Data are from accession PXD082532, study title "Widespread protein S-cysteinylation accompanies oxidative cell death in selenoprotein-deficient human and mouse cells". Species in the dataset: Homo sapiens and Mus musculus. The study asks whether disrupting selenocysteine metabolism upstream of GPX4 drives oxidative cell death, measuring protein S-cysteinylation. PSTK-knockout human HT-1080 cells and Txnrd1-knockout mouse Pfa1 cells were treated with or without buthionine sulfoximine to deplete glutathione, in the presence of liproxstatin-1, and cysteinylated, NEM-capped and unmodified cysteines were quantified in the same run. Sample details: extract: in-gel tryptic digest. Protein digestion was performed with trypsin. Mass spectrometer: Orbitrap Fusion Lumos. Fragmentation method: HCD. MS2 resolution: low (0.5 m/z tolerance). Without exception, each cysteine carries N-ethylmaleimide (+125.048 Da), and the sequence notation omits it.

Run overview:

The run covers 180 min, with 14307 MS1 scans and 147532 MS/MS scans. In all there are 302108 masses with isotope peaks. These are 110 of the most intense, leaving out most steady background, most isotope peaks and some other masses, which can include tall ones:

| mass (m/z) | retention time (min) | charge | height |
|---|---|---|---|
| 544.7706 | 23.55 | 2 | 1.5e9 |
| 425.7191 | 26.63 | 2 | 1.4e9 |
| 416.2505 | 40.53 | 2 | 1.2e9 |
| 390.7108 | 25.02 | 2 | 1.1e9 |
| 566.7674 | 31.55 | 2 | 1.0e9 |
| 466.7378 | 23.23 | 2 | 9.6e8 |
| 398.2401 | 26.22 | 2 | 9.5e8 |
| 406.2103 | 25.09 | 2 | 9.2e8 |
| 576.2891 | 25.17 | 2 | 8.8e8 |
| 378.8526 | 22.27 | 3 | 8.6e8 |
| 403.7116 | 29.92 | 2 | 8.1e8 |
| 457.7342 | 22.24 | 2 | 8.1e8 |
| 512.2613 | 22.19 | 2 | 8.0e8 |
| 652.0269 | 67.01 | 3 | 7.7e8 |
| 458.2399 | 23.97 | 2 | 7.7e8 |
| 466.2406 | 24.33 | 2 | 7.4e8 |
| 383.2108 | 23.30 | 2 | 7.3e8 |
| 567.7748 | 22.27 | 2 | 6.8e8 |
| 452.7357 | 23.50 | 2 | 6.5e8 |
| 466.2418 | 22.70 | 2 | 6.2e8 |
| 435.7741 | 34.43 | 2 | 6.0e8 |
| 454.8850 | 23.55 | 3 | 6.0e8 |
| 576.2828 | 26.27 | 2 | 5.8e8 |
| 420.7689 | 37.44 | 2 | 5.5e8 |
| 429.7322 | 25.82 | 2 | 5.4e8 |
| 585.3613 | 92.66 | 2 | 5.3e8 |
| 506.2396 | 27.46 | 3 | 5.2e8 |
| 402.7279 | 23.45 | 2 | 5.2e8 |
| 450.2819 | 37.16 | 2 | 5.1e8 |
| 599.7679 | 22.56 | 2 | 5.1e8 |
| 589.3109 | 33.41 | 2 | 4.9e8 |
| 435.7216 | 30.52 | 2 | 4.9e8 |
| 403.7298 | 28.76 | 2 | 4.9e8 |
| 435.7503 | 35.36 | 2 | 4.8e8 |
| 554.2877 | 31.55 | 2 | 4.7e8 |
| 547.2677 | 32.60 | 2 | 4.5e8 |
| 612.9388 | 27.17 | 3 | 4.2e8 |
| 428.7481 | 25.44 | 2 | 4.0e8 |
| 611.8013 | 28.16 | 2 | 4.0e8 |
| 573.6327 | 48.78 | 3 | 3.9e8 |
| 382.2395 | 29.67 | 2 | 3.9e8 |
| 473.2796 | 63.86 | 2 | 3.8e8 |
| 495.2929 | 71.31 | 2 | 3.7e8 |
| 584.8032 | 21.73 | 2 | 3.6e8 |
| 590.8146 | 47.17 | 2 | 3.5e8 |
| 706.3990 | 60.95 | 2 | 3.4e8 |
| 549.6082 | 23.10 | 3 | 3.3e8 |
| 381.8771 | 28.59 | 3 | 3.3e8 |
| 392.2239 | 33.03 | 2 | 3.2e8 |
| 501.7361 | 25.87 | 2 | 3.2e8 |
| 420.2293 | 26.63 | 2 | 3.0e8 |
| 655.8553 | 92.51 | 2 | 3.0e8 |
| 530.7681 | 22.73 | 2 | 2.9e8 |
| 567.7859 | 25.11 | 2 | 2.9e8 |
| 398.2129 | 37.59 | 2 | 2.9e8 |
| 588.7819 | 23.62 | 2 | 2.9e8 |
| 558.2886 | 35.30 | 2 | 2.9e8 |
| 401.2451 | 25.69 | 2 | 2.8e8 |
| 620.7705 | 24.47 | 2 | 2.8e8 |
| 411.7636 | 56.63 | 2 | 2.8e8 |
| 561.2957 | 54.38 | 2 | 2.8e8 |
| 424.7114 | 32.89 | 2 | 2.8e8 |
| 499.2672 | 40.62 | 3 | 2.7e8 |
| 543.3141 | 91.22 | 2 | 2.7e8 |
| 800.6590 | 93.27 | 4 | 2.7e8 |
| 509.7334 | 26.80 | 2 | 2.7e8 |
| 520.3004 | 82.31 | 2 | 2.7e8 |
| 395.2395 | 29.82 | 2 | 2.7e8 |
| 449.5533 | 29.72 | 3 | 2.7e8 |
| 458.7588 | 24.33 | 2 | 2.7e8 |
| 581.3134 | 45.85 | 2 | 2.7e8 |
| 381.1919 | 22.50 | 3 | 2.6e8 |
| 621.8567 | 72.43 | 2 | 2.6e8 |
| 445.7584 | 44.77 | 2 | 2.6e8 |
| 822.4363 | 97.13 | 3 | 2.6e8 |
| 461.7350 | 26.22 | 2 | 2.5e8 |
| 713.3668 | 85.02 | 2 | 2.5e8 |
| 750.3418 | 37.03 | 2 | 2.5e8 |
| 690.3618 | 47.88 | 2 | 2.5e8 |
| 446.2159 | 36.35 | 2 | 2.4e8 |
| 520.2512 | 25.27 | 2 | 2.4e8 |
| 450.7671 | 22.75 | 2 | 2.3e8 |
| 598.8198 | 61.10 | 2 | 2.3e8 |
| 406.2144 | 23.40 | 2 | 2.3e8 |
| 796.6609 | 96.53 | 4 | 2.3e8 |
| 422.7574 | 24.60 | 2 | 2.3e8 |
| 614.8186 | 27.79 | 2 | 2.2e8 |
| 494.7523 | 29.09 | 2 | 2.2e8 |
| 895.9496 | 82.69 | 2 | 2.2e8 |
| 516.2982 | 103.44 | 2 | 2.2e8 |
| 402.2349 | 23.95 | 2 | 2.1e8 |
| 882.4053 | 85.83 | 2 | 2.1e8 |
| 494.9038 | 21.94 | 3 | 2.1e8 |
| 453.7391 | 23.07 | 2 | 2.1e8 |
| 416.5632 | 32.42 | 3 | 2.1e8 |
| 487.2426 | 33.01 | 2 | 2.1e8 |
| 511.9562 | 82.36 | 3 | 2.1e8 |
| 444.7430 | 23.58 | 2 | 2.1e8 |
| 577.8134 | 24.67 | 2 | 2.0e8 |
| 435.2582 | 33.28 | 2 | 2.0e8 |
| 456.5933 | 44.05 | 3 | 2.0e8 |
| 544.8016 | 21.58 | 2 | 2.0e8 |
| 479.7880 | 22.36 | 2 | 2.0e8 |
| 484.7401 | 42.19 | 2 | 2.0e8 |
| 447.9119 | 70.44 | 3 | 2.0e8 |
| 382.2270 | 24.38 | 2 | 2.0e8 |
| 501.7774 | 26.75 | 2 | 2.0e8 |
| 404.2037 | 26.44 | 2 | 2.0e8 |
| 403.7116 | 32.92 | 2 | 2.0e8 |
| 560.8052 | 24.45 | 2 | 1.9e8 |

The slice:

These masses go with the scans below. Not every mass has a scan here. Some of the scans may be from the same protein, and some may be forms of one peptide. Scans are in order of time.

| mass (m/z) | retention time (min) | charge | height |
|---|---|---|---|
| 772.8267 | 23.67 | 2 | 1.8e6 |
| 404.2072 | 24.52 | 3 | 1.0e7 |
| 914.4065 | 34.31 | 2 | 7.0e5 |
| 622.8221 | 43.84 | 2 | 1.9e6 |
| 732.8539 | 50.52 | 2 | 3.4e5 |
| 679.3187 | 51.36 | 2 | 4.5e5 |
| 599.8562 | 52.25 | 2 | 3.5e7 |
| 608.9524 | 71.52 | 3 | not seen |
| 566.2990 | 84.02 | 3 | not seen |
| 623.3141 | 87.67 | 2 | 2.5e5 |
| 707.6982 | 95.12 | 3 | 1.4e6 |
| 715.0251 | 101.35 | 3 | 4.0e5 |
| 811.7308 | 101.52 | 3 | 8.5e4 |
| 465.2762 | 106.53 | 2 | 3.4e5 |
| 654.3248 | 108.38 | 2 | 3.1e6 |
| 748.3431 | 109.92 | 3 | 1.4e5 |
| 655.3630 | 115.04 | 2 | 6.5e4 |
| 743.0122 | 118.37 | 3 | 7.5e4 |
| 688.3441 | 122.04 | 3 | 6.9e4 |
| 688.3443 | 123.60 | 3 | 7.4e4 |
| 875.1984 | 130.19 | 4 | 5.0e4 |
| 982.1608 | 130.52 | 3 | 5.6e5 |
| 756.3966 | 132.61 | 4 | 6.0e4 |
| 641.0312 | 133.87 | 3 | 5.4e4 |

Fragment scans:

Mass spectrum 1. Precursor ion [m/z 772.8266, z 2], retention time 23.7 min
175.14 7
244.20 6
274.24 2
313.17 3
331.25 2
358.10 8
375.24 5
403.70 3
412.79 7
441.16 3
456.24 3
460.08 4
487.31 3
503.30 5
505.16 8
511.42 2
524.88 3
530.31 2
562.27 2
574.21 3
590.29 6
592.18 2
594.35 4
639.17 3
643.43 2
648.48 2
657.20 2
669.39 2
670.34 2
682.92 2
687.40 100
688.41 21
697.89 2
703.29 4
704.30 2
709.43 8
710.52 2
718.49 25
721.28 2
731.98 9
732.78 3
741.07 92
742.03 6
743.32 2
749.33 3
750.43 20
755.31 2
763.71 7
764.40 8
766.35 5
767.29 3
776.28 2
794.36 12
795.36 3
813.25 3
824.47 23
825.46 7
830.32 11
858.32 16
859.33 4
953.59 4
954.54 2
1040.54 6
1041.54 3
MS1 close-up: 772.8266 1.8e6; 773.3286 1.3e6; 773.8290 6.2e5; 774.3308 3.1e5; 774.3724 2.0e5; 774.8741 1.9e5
Proposed peptides:
* CEM(+15.99)SEHPSQTVR (prob. 99%)
Protein: Leucine-rich repeat flightless-interacting protein 1 (LRRFIP1, Q32MZ4, Homo sapiens)
Matched peaks: y1 at 175.14, y2 at 274.24, b2 at 358.10, y3 at 375.24, y4 at 503.30, b3 at 505.16, b4-H2O at 574.21, y5 at 590.29, b4 at 592.18, y6-H2O at 669.39, y6 at 687.40, y6 iso1 at 688.41, b5-H2O at 703.29, b5 at 721.28, y7 at 824.47, y7 iso1 at 825.46, a6 at 830.32, b6 at 858.32, b6 iso1 at 859.33, y8 at 953.59, y8 iso1 at 954.54, y9 at 1040.54, y9 iso1 at 1041.54

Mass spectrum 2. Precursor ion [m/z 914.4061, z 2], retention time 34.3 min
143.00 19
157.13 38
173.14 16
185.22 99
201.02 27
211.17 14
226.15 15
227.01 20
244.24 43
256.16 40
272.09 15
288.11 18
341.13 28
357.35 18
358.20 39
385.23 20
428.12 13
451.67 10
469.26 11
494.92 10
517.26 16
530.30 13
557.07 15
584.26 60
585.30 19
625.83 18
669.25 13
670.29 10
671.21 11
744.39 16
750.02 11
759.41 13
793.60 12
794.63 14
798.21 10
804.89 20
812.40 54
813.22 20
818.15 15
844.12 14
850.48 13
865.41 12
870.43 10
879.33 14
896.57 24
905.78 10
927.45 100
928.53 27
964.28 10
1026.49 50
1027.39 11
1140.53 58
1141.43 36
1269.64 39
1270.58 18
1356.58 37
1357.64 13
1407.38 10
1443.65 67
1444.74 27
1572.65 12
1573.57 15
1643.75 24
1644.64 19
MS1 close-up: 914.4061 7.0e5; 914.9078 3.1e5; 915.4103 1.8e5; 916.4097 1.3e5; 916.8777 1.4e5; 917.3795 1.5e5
Proposed peptides:
* IAAESSENVDCPENPK (prob. 99%)
Protein: Leucine-rich repeat flightless-interacting protein 1 (LRRFIP1, Q32MZ4, Homo sapiens)
Matched peaks: a2 at 157.13, b2 at 185.22, y2-H2O at 226.15, y2 at 244.24, b3 at 256.16, y3-NH3 at 341.13, y3 at 358.20, b4 at 385.23, y4-H2O at 469.26, y5 at 584.26, y5 iso1 at 585.30, y6 at 812.40, y6 iso1 at 813.22, parent-H2O²⁺ at 905.78, y7 at 927.45, y7 iso1 at 928.53, y8 at 1026.49, y8 iso1 at 1027.39, y9 at 1140.53, y9 iso1 at 1141.43, y10 at 1269.64, y10 iso1 at 1270.58, y11 at 1356.58, y11 iso1 at 1357.64, y12 at 1443.65, y12 iso1 at 1444.74, y13 at 1572.65, y14 at 1643.75, y14 iso1 at 1644.64

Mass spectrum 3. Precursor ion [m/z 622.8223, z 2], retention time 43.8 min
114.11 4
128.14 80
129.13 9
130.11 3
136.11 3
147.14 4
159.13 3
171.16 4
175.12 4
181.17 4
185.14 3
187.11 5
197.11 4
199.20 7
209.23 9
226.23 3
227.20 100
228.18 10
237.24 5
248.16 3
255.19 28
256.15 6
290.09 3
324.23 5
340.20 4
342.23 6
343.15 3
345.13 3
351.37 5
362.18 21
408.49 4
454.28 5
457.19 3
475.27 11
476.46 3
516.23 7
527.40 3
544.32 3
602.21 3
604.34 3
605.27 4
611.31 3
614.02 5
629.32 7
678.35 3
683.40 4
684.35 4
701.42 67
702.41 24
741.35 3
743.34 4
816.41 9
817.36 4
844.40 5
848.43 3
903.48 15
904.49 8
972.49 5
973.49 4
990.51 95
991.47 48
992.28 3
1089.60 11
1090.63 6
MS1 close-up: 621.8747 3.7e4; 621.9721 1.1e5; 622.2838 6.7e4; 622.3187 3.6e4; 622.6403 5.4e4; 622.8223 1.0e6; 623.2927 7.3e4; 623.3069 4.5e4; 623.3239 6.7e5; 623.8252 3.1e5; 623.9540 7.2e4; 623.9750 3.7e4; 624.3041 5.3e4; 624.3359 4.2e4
Proposed peptides:
* LIDPSDEQSLK (prob. 65%)
Protein: Ankyrin repeat and fibronectin type-III domain-containing protein 1 (ANKFN1, Q8N957, Homo sapiens), if the peptide is right
Matched peaks: y1 at 147.14, a2 at 199.20, b2-H2O at 209.23, b2 at 227.20, b3-H2O at 324.23, b3 at 342.23, y4 at 475.27, y4 iso1 at 476.46, y5 at 604.34, y8 at 903.48, y8 iso1 at 904.49

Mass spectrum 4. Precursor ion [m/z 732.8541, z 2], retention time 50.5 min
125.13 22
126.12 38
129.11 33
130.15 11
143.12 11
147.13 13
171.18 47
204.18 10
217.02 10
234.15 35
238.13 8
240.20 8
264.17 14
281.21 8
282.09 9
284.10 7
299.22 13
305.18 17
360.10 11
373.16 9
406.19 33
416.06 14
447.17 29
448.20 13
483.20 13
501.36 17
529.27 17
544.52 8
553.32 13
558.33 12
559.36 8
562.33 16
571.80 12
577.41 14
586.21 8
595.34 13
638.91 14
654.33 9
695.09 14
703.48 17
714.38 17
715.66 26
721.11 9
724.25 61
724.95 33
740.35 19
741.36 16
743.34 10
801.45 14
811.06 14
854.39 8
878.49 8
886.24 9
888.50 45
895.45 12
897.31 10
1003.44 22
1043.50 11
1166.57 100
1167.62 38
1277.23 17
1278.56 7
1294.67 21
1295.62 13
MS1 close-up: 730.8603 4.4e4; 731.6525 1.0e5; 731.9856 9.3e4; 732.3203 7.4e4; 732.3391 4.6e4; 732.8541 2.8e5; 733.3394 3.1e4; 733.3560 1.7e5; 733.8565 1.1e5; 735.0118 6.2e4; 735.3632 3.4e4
Proposed peptides:
* (+42.01)-KQYDSFTFTASK (prob. 90%)
Protein: Transmembrane emp24 domain-containing protein 7 (TMED7, Q9Y3B3, Homo sapiens) (or a close relative)
Matched peaks: y1-H2O at 129.11, a1 at 143.12, y1 at 147.13, b1 at 171.18, y2 at 234.15, b2-H2O at 281.21, b2-NH3 at 282.09, b2 at 299.22, y3 at 305.18, y4 at 406.19, y5 at 553.32, b4 at 577.41, y6 at 654.33, parent-H2O²⁺ at 724.25, y7 at 801.45, y8 at 888.50, b7-NH3 at 895.45, y9 at 1003.44, y10 at 1166.57, y10 iso1 at 1167.62, y11 at 1294.67, y11 iso1 at 1295.62

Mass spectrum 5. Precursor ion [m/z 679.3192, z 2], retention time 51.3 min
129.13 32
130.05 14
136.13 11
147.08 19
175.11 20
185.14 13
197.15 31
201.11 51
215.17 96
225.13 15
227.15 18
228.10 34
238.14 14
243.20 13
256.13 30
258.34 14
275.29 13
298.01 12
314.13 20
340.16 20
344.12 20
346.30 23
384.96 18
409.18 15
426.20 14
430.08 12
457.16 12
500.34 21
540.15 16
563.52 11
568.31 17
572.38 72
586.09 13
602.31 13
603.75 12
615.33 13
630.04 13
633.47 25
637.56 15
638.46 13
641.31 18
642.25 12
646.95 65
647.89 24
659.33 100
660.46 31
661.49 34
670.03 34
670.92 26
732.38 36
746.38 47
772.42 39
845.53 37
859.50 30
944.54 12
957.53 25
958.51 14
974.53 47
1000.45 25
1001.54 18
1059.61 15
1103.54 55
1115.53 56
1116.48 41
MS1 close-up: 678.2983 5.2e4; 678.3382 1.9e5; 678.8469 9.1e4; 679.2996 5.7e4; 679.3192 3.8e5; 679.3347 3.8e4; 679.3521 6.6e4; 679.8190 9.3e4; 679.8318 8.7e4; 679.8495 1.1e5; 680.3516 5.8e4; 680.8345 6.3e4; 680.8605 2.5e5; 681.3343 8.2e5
Proposed peptides:
* EIDCLSPEAQK (prob. 99%)
Protein: Leucine-rich repeat flightless-interacting protein 1 (LRRFIP1, Q32MZ4, Homo sapiens)
Matched peaks: y1-H2O at 129.13, y1 at 147.08, a2 at 215.17, b2-H2O at 225.13, b2 at 243.20, y2 at 275.29, b3-H2O at 340.16, y3 at 346.30, b4-H2O at 568.31, y5 at 572.38, b4 at 586.09, y6-H2O at 641.31, y6 at 659.33, y6 iso1 at 660.46, parent-H2O²⁺ at 670.03, y7 at 772.42, y8 at 1000.45, y8 iso1 at 1001.54, y9 at 1115.53, y9 iso1 at 1116.48

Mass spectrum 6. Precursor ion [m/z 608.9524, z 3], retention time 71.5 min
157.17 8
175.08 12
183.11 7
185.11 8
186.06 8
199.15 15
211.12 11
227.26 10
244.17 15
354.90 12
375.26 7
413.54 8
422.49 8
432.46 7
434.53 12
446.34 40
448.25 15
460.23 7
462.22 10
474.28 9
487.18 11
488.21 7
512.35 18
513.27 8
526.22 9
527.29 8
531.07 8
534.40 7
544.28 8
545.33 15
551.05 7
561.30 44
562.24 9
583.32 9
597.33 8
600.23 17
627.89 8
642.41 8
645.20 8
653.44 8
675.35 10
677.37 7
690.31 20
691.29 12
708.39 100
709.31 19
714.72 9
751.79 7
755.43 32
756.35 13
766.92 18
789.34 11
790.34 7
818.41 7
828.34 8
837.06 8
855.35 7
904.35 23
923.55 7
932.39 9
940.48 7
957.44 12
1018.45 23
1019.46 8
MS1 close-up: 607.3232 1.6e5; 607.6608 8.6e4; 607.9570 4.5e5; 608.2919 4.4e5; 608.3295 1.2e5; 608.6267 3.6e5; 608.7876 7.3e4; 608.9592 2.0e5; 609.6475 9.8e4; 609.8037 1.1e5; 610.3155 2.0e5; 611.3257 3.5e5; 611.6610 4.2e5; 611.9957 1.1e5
Proposed peptides:
* M(+15.99)PTQSEVDNVFDTGLR (prob. 99%)
Protein: Autophagy-related protein 101 (ATG101, Q9BSB4, Homo sapiens)
Matched peaks: y1-H2O at 157.17, y1 at 175.08, y6²⁺ at 354.90, y4 at 446.34, b4 at 474.28, y5-NH3 or b5-NH3 at 544.28, y5 or b5 at 561.30, b6 or b12²⁺ at 690.31, y6 at 708.39, y6 iso1 at 709.31, b7 at 789.34, b7 iso1 at 790.34, b8 at 904.35, b9 at 1018.45, b9 iso1 at 1019.46

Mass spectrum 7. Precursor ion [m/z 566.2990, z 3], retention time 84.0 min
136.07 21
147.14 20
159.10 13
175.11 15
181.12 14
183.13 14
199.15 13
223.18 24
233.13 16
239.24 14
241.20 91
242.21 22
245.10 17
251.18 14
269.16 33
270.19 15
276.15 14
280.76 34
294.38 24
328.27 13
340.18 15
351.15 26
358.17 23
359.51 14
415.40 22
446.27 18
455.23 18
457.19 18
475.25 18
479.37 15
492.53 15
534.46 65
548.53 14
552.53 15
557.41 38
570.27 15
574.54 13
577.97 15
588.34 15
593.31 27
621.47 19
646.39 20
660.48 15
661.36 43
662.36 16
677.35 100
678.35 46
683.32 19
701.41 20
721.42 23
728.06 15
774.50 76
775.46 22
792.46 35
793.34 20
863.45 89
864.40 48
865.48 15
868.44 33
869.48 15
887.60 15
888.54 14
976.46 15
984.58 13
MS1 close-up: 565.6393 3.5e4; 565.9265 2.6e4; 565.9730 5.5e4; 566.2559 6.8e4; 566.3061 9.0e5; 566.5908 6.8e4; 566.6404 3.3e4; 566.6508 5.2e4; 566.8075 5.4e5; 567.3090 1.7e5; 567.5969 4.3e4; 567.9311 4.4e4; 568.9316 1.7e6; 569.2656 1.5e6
Proposed peptides:
* (+42.01)-HAHSILQFQFAEVK (prob. 75%)
Protein: Leucine-rich repeat flightless-interacting protein 1 (LRRFIP1, Q32MZ4, Homo sapiens), if the peptide is right
Matched peaks: y1 at 147.14, a2 at 223.18, b2-H2O at 233.13, b2 at 251.18, b6²⁺ at 351.15, y3-NH3 at 358.17, b7²⁺ at 415.40, y4 at 446.27, b4-H2O at 457.19, b4 at 475.25, b5-H2O at 570.27, b5 at 588.34, y5 at 593.31, b6-H2O at 683.32, b6 at 701.41, y6 at 721.42, y7 at 868.44, y7 iso1 at 869.48, b8 at 976.46

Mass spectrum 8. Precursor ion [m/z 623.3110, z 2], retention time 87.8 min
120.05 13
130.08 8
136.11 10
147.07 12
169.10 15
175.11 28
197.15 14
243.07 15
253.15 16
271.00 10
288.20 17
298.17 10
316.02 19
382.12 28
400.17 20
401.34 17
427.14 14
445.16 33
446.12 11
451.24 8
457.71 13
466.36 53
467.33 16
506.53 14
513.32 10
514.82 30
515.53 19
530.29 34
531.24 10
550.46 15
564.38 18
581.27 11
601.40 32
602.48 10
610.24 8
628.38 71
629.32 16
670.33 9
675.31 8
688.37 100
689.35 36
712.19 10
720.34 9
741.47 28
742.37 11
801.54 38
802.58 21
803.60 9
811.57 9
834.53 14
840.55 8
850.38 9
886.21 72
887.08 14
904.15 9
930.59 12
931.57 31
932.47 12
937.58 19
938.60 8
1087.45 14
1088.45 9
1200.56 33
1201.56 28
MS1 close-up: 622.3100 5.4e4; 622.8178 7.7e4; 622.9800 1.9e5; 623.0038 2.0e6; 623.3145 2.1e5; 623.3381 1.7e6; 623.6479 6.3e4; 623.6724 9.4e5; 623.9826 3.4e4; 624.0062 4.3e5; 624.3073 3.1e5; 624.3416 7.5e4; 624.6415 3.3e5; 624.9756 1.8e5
Proposed peptides:
* CSEISAELIR (prob. 99%)
Protein: Conserved oligomeric Golgi complex subunit 4 (COG4, Q9H9E3, Homo sapiens)
Matched peaks: y1 at 175.11, y2 at 288.20, b2-H2O at 298.17, b2 at 316.02, b3-H2O at 427.14, b3 at 445.16, b3 iso1 at 446.12, y4-NH3 at 513.32, y4 at 530.29, y4 iso1 at 531.24, y5 at 601.40, y5 iso1 at 602.48, y6 at 688.37, y6 iso1 at 689.35, y7 at 801.54, y7 iso1 at 802.58, y8 at 930.59

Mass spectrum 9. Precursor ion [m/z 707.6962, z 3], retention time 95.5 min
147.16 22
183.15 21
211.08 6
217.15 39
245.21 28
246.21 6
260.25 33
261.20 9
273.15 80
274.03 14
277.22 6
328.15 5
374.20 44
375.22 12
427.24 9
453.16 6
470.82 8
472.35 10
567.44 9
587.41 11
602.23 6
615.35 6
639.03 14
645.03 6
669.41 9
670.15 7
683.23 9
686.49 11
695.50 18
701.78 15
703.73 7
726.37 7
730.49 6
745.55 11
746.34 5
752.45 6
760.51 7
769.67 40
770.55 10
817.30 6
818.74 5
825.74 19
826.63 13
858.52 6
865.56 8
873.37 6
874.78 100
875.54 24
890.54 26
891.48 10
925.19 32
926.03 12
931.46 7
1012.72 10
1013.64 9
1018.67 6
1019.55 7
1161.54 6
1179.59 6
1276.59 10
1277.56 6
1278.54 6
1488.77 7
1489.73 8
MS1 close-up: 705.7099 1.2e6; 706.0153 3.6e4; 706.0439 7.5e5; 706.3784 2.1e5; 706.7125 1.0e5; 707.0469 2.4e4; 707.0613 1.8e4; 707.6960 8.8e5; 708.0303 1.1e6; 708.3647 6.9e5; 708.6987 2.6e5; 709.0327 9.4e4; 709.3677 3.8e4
Proposed peptides: unassigned

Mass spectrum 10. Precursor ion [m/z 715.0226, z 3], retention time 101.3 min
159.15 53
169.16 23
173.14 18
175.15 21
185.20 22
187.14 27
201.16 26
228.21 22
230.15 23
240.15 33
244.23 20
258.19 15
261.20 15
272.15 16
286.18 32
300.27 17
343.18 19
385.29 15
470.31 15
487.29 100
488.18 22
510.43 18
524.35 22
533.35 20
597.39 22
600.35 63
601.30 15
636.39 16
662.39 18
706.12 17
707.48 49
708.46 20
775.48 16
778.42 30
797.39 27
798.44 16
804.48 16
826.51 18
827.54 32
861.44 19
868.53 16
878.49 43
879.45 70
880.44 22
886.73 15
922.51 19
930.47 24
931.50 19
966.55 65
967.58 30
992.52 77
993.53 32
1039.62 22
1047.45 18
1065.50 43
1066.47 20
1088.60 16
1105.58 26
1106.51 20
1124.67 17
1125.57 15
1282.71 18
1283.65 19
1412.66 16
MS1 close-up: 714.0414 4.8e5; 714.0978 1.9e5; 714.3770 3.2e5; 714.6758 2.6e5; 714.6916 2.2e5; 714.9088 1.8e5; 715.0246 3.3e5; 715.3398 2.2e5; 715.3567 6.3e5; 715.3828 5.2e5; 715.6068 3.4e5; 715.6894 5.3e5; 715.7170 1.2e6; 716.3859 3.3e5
Proposed peptides:
* VSALTQMESACVSIHEALK with an M+1 precursor (prob. 85%)
* VSALTQ(+0.98)MESACVSIHEALK (prob. 10%)
Either deamidation, or the instrument picked a heavier isotope.
Protein: Transmembrane emp24 domain-containing protein 7 (TMED7, Q9Y3B3, Homo sapiens) (or a close relative)
Matched peaks under the best match: a2 at 159.15, b2-H2O at 169.16, b2 at 187.14, a3 at 230.15, b3-H2O at 240.15, b3 at 258.19, y5 at 597.39, b6 at 600.35, b6 iso1 at 601.30, y7 at 797.39, y7 iso1 at 798.44, y15²⁺ at 886.73, y9 at 1124.67, y11 at 1282.71

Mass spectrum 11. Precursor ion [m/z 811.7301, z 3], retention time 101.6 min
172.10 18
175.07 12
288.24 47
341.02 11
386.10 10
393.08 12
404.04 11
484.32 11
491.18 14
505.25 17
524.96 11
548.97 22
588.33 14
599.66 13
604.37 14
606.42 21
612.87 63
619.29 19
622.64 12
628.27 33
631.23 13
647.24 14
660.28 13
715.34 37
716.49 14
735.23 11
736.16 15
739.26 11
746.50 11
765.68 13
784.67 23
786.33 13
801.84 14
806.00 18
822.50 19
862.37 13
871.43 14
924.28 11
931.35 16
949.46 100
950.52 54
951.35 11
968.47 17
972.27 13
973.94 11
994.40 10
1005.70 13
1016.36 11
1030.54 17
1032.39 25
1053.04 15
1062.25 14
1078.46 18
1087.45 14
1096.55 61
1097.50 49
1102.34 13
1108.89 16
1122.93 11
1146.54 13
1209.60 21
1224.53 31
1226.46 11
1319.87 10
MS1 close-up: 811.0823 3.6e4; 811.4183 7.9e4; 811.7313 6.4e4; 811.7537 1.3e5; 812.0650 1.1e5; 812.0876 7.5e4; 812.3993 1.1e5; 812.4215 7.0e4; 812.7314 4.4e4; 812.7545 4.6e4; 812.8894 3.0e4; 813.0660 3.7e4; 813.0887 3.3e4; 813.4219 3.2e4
Proposed peptides:
* KTLFEDSFQQIM(+15.99)SFSPQDLR (prob. 99%)
Protein: E3 ubiquitin-protein ligase Itchy homolog (ITCH, Q96J02, Homo sapiens)
Matched peaks: b3²⁺ at 172.10, y1 at 175.07, y2 at 288.24, b9²⁺ or y9²⁺ at 548.97, b10²⁺ at 612.87, b5 at 619.29, y5 at 628.27, b11-H2O²⁺ or y11-H2O²⁺ at 660.28, y6 at 715.34, y6 iso1 at 716.49, b13²⁺ at 786.33, parent-H2O³⁺ at 806.00, y7 at 862.37, y8 at 949.46, y8 iso1 at 950.52, b8 at 968.47, y9-H2O or b9-H2O at 1078.46, b9 or y9 at 1096.55, y10 at 1209.60, b10 at 1224.53

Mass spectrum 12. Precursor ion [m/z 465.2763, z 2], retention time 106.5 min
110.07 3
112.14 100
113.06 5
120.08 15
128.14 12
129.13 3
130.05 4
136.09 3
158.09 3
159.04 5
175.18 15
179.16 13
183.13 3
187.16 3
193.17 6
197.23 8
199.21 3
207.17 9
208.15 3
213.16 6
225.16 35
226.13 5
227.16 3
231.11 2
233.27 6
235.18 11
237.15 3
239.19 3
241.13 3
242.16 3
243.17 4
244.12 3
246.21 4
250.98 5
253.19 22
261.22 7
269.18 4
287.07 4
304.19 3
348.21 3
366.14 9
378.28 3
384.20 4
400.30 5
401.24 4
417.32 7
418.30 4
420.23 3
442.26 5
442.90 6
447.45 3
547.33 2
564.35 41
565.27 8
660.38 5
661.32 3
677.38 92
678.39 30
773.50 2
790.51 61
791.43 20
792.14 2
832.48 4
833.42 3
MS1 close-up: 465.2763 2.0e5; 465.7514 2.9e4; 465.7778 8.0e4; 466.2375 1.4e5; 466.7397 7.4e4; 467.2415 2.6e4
Proposed peptides:
* (+42.01)-PLLFLER (prob. 99%)
Protein: E3 ubiquitin-protein ligase AMFR (AMFR, Q9UKV5, Homo sapiens)
Matched peaks: a1 at 112.14, F immonium at 120.08, y1-NH3 at 158.09, y1 at 175.18, a2 at 225.16, b2-H2O at 235.18, b2 at 253.19, y2 at 304.19, b3-H2O at 348.21, b3 at 366.14, y3-NH3 at 400.30, y3 at 417.32, y4-NH3 at 547.33, y4 at 564.35, y4 iso1 at 565.27, y5-NH3 at 660.38, y5 at 677.38, y5 iso1 at 678.39, y6-NH3 at 773.50, y6 at 790.51, y6 iso1 at 791.43

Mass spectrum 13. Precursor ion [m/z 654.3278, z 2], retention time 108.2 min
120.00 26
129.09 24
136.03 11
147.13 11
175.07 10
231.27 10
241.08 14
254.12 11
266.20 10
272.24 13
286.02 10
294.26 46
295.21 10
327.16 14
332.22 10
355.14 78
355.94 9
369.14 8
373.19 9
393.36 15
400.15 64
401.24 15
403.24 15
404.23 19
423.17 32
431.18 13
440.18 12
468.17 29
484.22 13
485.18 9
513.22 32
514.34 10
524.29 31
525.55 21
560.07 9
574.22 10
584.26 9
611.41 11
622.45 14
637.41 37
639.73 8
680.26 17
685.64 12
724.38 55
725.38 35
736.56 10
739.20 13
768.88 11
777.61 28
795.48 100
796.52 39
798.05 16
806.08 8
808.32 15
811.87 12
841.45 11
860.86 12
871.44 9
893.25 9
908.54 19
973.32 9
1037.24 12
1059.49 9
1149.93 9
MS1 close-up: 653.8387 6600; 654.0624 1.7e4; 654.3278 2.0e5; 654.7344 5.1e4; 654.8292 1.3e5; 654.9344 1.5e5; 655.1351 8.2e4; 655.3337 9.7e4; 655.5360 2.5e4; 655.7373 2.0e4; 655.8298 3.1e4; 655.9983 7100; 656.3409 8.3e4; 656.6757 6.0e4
Proposed peptides:
* CGNIASIMVFK (prob. 99%)
Protein: Serine/threonine-protein phosphatase 6 catalytic subunit (PPP6C, O00743, Homo sapiens)
Matched peaks: F immonium at 120.00, y1-H2O at 129.09, y1 at 147.13, b2 at 286.02, y2 at 294.26, y3 at 393.36, b3 at 400.15, b3 iso1 at 401.24, b4 at 513.22, b4 iso1 at 514.34, y4 at 524.29, b5 at 584.26, y5 at 637.41, y6 at 724.38, y7 at 795.48, y7 iso1 at 796.52, y8 at 908.54

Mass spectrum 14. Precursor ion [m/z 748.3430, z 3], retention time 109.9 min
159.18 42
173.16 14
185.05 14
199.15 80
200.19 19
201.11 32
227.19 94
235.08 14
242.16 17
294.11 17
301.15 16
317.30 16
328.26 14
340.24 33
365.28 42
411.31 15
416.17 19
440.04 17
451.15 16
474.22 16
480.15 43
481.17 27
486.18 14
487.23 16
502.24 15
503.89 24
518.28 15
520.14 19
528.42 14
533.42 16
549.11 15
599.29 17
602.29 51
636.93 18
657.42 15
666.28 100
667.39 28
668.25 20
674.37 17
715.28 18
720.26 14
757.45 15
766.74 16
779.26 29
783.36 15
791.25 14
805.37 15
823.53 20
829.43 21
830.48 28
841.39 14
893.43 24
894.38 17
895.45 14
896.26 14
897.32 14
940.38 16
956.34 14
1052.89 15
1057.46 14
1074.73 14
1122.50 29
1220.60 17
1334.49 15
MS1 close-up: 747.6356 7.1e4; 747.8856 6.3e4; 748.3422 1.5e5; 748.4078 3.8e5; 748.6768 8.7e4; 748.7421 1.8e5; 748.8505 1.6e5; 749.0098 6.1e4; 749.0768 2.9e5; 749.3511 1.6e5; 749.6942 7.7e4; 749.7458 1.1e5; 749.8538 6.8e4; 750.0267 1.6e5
Proposed peptides:
* LLLAGYDDFNCNIWDAM(+15.99)K (prob. 99%)
Protein: Guanine nucleotide-binding protein G(I)/G(S)/G(T) subunit beta-2 (GNB2, P62879, Homo sapiens)
Matched peaks: W immonium at 159.18, a2 at 199.15, b2 at 227.19, y2 at 294.11, b3 at 340.24, y3 at 365.28, b4 at 411.31, y4 at 480.15, y5 at 666.28, y5 iso1 at 667.39, y6 at 779.26, y7 at 893.43, b15²⁺ at 940.38, b10 at 1122.50

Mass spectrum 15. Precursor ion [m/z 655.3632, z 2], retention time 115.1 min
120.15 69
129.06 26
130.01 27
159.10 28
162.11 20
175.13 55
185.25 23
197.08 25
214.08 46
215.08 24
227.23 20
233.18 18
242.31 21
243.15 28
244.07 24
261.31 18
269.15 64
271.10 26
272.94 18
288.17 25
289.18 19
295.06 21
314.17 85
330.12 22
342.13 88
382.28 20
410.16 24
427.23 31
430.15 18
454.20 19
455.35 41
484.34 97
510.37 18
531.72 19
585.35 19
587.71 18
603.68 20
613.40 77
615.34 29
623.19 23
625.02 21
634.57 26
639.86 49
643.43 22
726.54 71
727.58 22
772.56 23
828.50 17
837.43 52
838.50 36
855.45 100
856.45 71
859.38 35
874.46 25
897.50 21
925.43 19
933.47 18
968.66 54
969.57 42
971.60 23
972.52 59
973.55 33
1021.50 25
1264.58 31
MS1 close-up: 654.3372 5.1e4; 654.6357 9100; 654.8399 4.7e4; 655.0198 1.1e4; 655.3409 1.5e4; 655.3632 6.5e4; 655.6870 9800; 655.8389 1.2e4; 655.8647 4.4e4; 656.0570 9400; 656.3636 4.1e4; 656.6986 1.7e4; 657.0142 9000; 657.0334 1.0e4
Proposed peptides:
* CLIELEPVLR (prob. 99%)
Protein: Receptor-interacting serine/threonine-protein kinase 2 (RIPK2, O43353, Homo sapiens)
Matched peaks: y1 at 175.13, y2-NH3 at 271.10, y2 at 288.17, a2 at 314.17, b2 at 342.13, a3 at 427.23, b3 at 455.35, y4 at 484.34, y5 at 613.40, y6 at 726.54, y6 iso1 at 727.58, y7 at 855.45, y7 iso1 at 856.45, y8 at 968.66, y8 iso1 at 969.57

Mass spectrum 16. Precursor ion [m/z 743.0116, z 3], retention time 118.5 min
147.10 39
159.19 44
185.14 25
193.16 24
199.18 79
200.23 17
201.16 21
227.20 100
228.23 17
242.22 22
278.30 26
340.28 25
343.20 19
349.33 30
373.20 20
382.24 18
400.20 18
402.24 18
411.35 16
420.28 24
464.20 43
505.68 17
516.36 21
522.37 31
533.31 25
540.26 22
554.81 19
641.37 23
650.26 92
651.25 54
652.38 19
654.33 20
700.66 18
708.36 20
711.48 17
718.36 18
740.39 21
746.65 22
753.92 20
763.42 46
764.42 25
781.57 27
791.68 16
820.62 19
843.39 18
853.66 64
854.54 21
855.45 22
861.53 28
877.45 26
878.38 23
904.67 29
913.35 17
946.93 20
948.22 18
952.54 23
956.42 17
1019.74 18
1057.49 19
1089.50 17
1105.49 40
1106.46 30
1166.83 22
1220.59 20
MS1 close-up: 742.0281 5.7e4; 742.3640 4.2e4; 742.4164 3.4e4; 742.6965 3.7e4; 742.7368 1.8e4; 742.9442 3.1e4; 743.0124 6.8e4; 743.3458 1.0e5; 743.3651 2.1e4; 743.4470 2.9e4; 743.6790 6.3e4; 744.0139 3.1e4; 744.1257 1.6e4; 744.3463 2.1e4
Relative to scan 14, the neutral mass is about 15.99 Da lighter. Shared peaks include scan 14's b2, b3 and b4. Shifted by that mass: that scan's y2 to 278.30, y3 to 349.33, y4 to 464.20, y5 to 650.26, y6 to 763.42.
Proposed peptides:
* LLLAGYDDFNCNIWDAMK (prob. 99%)
Protein: Guanine nucleotide-binding protein G(I)/G(S)/G(T) subunit beta-2 (GNB2, P62879, Homo sapiens)
Matched peaks: y1 at 147.10, W immonium at 159.19, a2 at 199.18, b2 at 227.20, y2 at 278.30, b3 at 340.28, y3 at 349.33, y6²⁺ at 382.24, b4 at 411.35, y4 at 464.20, y5 at 650.26, y6 at 763.42, y6 iso1 at 764.42, b8-H2O at 843.39, b8 at 861.53, y7 at 877.45, y17²⁺ at 1057.49, y8 at 1105.49, y8 iso1 at 1106.46

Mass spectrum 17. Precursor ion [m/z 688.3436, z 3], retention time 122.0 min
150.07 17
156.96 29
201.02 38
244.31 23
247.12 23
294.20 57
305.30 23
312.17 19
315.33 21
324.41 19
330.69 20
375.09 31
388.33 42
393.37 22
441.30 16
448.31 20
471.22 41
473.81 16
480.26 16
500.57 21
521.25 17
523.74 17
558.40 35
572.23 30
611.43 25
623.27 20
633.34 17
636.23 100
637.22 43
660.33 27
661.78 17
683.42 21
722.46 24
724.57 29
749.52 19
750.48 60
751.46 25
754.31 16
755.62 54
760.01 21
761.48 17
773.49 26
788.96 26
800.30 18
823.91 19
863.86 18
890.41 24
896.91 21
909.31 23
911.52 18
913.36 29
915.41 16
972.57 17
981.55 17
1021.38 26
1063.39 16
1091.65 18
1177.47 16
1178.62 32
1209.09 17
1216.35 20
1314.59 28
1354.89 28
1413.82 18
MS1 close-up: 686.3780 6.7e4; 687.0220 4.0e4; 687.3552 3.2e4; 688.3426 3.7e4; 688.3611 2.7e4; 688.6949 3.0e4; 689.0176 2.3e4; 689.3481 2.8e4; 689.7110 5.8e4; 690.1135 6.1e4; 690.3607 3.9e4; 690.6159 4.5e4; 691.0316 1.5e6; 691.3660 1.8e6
Proposed peptides:
* SPLLFTLAENCIDQVM(+15.99)K (prob. 85%)
Protein: Tetratricopeptide repeat protein 27 (TTC27, Q6P3X3, Homo sapiens)
Matched peaks: a2 at 156.96, y2 at 294.20, y3-H2O or y6²⁺ at 375.09, y3 or b4-H2O at 393.37, y4 at 521.25, b5 at 558.40, y5 at 636.23, y5 iso1 at 637.22, y6 at 749.52, b9 at 972.57, y8 at 1091.65, b11 at 1314.59

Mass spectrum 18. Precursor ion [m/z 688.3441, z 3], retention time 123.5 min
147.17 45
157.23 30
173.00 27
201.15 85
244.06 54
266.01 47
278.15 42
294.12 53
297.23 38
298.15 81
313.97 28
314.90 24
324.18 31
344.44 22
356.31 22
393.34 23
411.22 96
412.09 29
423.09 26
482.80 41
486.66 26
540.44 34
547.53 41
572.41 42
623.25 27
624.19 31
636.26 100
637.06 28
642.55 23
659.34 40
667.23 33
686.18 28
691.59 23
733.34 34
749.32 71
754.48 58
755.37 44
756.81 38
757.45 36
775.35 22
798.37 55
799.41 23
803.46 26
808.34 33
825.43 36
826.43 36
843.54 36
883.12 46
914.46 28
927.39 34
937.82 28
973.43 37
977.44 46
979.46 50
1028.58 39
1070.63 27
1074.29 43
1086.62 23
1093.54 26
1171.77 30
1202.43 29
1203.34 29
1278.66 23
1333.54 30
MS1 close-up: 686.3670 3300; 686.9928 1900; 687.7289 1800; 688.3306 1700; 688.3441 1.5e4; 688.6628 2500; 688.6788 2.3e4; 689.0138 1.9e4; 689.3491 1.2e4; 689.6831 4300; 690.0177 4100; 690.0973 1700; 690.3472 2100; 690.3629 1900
The same precursor as scan 17, but 2 min later. The peaks in common include scan 17's y2, y5 and y6.
Proposed peptides:
* SPLLFTLAENCIDQVM(+15.99)K (prob. 99%)
Protein: Tetratricopeptide repeat protein 27 (TTC27, Q6P3X3, Homo sapiens)
Matched peaks: y1 at 147.17, y2 at 294.12, b3 at 298.15, y3 at 393.34, b4 at 411.22, b4 iso1 at 412.09, b9²⁺ at 486.66, y5 at 636.26, b6 at 659.34, y6 at 749.32, b8 at 843.54, y7 at 977.44, b10 at 1086.62

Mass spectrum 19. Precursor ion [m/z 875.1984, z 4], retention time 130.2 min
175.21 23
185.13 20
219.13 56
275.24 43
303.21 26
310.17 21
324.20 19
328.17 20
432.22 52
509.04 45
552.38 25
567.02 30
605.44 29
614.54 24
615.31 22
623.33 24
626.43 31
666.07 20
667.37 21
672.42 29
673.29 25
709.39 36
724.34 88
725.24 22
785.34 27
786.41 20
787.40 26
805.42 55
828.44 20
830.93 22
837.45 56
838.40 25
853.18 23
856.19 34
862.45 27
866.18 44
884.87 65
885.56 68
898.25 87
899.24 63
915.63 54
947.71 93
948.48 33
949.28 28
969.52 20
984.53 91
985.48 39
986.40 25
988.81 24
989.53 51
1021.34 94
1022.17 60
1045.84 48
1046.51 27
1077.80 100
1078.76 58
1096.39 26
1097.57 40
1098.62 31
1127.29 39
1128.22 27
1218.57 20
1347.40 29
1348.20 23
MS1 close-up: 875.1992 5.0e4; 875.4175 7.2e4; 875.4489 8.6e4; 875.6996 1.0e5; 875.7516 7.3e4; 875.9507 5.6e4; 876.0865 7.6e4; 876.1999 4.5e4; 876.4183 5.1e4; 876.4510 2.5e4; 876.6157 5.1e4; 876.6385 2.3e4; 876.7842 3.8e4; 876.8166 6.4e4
Proposed peptides:
* FAVSAESLPETLVIFVADM(+15.99)SRPWTVMESLQK (prob. 65%)
* FAVSAESLPETLVIFVADMSRPWTVM(+15.99)ESLQK (prob. 25%)
The peaks do not settle the modification site.
Protein: Cytoplasmic dynein 1 light intermediate chain 2 (DYNC1LI2, O43237, Homo sapiens)
Matched peaks under the best match: b2 at 219.13, y2 at 275.24, b11²⁺ at 567.02, b6 at 605.44, b8-H2O at 787.40, b8 at 805.42, y14²⁺ at 862.45, y22³⁺ at 866.18, y15²⁺ at 898.25, y16²⁺ at 947.71, y17²⁺ at 1021.34, y18²⁺ at 1077.80, y19²⁺ at 1127.29, y10 at 1218.57, y23²⁺ at 1347.40

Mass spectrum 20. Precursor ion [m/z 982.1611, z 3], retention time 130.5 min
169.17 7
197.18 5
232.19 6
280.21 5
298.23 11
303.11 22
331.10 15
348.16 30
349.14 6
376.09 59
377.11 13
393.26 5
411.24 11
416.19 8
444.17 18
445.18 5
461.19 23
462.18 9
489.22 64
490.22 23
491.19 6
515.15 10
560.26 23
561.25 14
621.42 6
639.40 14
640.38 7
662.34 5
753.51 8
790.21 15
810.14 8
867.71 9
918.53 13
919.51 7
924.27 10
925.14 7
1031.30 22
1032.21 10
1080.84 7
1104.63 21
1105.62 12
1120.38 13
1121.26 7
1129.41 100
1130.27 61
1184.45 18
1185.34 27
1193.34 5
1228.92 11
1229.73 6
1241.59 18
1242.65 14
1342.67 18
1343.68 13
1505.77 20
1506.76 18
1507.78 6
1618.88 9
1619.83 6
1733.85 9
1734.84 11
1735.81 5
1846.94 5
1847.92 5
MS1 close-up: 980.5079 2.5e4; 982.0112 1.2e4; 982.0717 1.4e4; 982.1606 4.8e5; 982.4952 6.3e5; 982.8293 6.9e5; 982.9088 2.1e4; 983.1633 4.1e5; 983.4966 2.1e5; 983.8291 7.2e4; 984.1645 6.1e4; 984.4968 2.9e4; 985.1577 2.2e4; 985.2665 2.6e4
Proposed peptides:
* CFLAQPVTLLDIYTHWQQTSELGR (prob. 99%)
Protein: Treacle protein (TCOF1, Q13428, Homo sapiens)
Matched peaks: y2 at 232.19, a2 at 348.16, b2 at 376.09, b2 iso1 at 377.11, b6²⁺ at 393.26, a3 at 461.19, b3 at 489.22, b3 iso1 at 490.22, b4 at 560.26, y10²⁺ at 621.42, y6 at 662.34, y12²⁺ at 753.51, y13²⁺ at 810.14, y14²⁺ at 867.71, y8 at 918.53, y8 iso1 at 919.51, y15²⁺ at 924.27, y17²⁺ at 1031.30, y18²⁺ at 1080.84, y9 at 1104.63, y9 iso1 at 1105.62, y19²⁺ at 1129.41, y20²⁺ at 1193.34, y21²⁺ at 1228.92, y10 at 1241.59, y10 iso1 at 1242.65, y11 at 1342.67, y11 iso1 at 1343.68, y12 at 1505.77, y12 iso1 at 1506.76, y13 at 1618.88, y13 iso1 at 1619.83, y14 at 1733.85, y14 iso1 at 1734.84, y15 at 1846.94, y15 iso1 at 1847.92

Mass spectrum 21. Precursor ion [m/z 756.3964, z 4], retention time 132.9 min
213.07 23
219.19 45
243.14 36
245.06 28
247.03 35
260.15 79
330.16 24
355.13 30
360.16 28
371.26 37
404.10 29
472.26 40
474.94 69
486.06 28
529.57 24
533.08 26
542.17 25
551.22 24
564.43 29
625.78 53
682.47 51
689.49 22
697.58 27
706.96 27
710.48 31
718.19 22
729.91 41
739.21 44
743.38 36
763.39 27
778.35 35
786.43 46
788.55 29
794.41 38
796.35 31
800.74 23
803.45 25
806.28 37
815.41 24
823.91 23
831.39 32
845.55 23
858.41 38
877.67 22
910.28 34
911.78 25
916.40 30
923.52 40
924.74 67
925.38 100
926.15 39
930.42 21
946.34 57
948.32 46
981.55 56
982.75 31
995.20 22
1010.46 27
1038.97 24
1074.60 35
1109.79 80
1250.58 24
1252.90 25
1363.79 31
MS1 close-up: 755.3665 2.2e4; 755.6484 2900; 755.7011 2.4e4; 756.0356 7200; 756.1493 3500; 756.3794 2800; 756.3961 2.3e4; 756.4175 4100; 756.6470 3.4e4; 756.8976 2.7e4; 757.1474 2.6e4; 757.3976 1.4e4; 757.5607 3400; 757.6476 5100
Proposed peptides:
* VFDMLTVAALIDEQILCVHGGLSPDIK (prob. 99%)
Protein: Serine/threonine-protein phosphatase 6 catalytic subunit (PPP6C, O00743, Homo sapiens)
Matched peaks: a2 at 219.19, b2 at 247.03, y2 at 260.15, y4 at 472.26, y5-NH3 at 542.17, y11²⁺ at 625.78, y12²⁺ at 682.47, y13²⁺ at 739.21, y8 at 786.43, y9 at 923.52, y16²⁺ at 925.38, b9-H2O at 930.42, b9 at 948.32, y17²⁺ at 981.55, y11 at 1250.58, y12 at 1363.79

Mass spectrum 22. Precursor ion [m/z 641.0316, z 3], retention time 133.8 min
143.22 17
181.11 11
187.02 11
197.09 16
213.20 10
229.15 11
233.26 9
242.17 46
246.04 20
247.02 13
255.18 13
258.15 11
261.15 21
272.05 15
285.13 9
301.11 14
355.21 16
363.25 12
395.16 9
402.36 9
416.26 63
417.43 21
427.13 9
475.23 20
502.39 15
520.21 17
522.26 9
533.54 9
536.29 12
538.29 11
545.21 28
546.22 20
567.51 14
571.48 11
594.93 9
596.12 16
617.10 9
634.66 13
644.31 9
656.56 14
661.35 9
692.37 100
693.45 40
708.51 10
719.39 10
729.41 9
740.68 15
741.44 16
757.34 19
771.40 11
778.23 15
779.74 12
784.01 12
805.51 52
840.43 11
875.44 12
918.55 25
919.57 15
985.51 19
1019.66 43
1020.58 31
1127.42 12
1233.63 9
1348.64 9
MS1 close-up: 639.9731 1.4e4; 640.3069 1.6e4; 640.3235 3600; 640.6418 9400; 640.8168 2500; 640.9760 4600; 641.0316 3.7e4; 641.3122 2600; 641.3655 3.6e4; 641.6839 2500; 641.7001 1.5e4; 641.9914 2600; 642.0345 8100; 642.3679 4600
Proposed peptides:
* AAVIFADTLTLLFEGIAR (prob. 99%)
Protein: Conserved oligomeric Golgi complex subunit 4 (COG4, Q9H9E3, Homo sapiens)
Matched peaks: b2 at 143.22, y2-NH3 at 229.15, b3 at 242.17, y2 at 246.04, b4 at 355.21, y4 at 416.26, y4 iso1 at 417.43, b5 or b10²⁺ at 502.39, y5 at 545.21, y6 at 692.37, y6 iso1 at 693.45, b8-H2O at 771.40, y14²⁺ at 784.01, y7 at 805.51, y15²⁺ at 840.43, y8 at 918.55, y8 iso1 at 919.57, b10-H2O at 985.51, y9 at 1019.66, y9 iso1 at 1020.58, y11 at 1233.63, y12 at 1348.64

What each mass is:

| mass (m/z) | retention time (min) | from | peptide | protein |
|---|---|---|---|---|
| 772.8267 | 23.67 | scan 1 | CEM(+15.99)SEHPSQTVR | LRRFIP1 |
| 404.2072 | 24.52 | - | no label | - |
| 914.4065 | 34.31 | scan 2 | IAAESSENVDCPENPK | LRRFIP1 |
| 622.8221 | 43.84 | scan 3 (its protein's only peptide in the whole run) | LIDPSDEQSLK (uncertain) | ANKFN1, if the peptide is right (rests on one peptide) |
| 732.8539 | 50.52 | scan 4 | (+42.01)-KQYDSFTFTASK | TMED7 (or a close relative) |
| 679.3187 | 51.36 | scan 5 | EIDCLSPEAQK | LRRFIP1 |
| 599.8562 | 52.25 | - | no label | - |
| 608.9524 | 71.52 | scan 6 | M(+15.99)PTQSEVDNVFDTGLR | ATG101 |
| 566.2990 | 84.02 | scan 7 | (+42.01)-HAHSILQFQFAEVK (uncertain) | LRRFIP1, if the peptide is right |
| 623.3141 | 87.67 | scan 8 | CSEISAELIR | COG4 |
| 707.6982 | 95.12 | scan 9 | no label | - |
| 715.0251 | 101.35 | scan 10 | VSALTQMESACVSIHEALK with an M+1 precursor | TMED7 (or a close relative) |
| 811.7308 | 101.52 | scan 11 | KTLFEDSFQQIM(+15.99)SFSPQDLR | ITCH |
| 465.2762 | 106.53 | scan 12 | (+42.01)-PLLFLER | AMFR |
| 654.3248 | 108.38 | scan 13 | CGNIASIMVFK | PPP6C |
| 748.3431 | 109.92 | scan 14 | LLLAGYDDFNCNIWDAM(+15.99)K | GNB2 |
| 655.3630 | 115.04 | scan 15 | CLIELEPVLR | RIPK2 |
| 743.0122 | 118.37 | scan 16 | LLLAGYDDFNCNIWDAMK | GNB2 |
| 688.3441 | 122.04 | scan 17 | SPLLFTLAENCIDQVM(+15.99)K | TTC27 |
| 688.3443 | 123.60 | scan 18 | SPLLFTLAENCIDQVM(+15.99)K | TTC27 |
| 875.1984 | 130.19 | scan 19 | FAVSAESLPETLVIFVADM(+15.99)SRPWTVMESLQK (site uncertain) | DYNC1LI2 |
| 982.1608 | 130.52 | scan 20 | CFLAQPVTLLDIYTHWQQTSELGR | TCOF1 |
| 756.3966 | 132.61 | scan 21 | VFDMLTVAALIDEQILCVHGGLSPDIK | PPP6C |
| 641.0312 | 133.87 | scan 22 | AAVIFADTLTLLFEGIAR | COG4 |

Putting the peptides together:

- Scans 1, 2 and 5: 3 peptides of Leucine-rich repeat flightless-interacting protein 1 (LRRFIP1, Q32MZ4, Homo sapiens). These scans cover residues 11-21, 634-649 and 750-761 of its 808 residues. Scan 7 may belong here too.
- Scans 4 and 10: 2 peptides of Transmembrane emp24 domain-containing protein 7 (TMED7, Q9Y3B3, Homo sapiens). These scans cover residues 91-102 and 141-159 of its 224 residues. Each could also come from a close relative.
- Scans 8 and 22: 2 peptides of Conserved oligomeric Golgi complex subunit 4 (COG4, Q9H9E3, Homo sapiens). These scans cover residues 25-34 and 264-281 of its 785 residues.
- Scans 13 and 21: 2 peptides of Serine/threonine-protein phosphatase 6 catalytic subunit (PPP6C, O00743, Homo sapiens). These scans cover residues 145-171 and 265-275 of its 305 residues.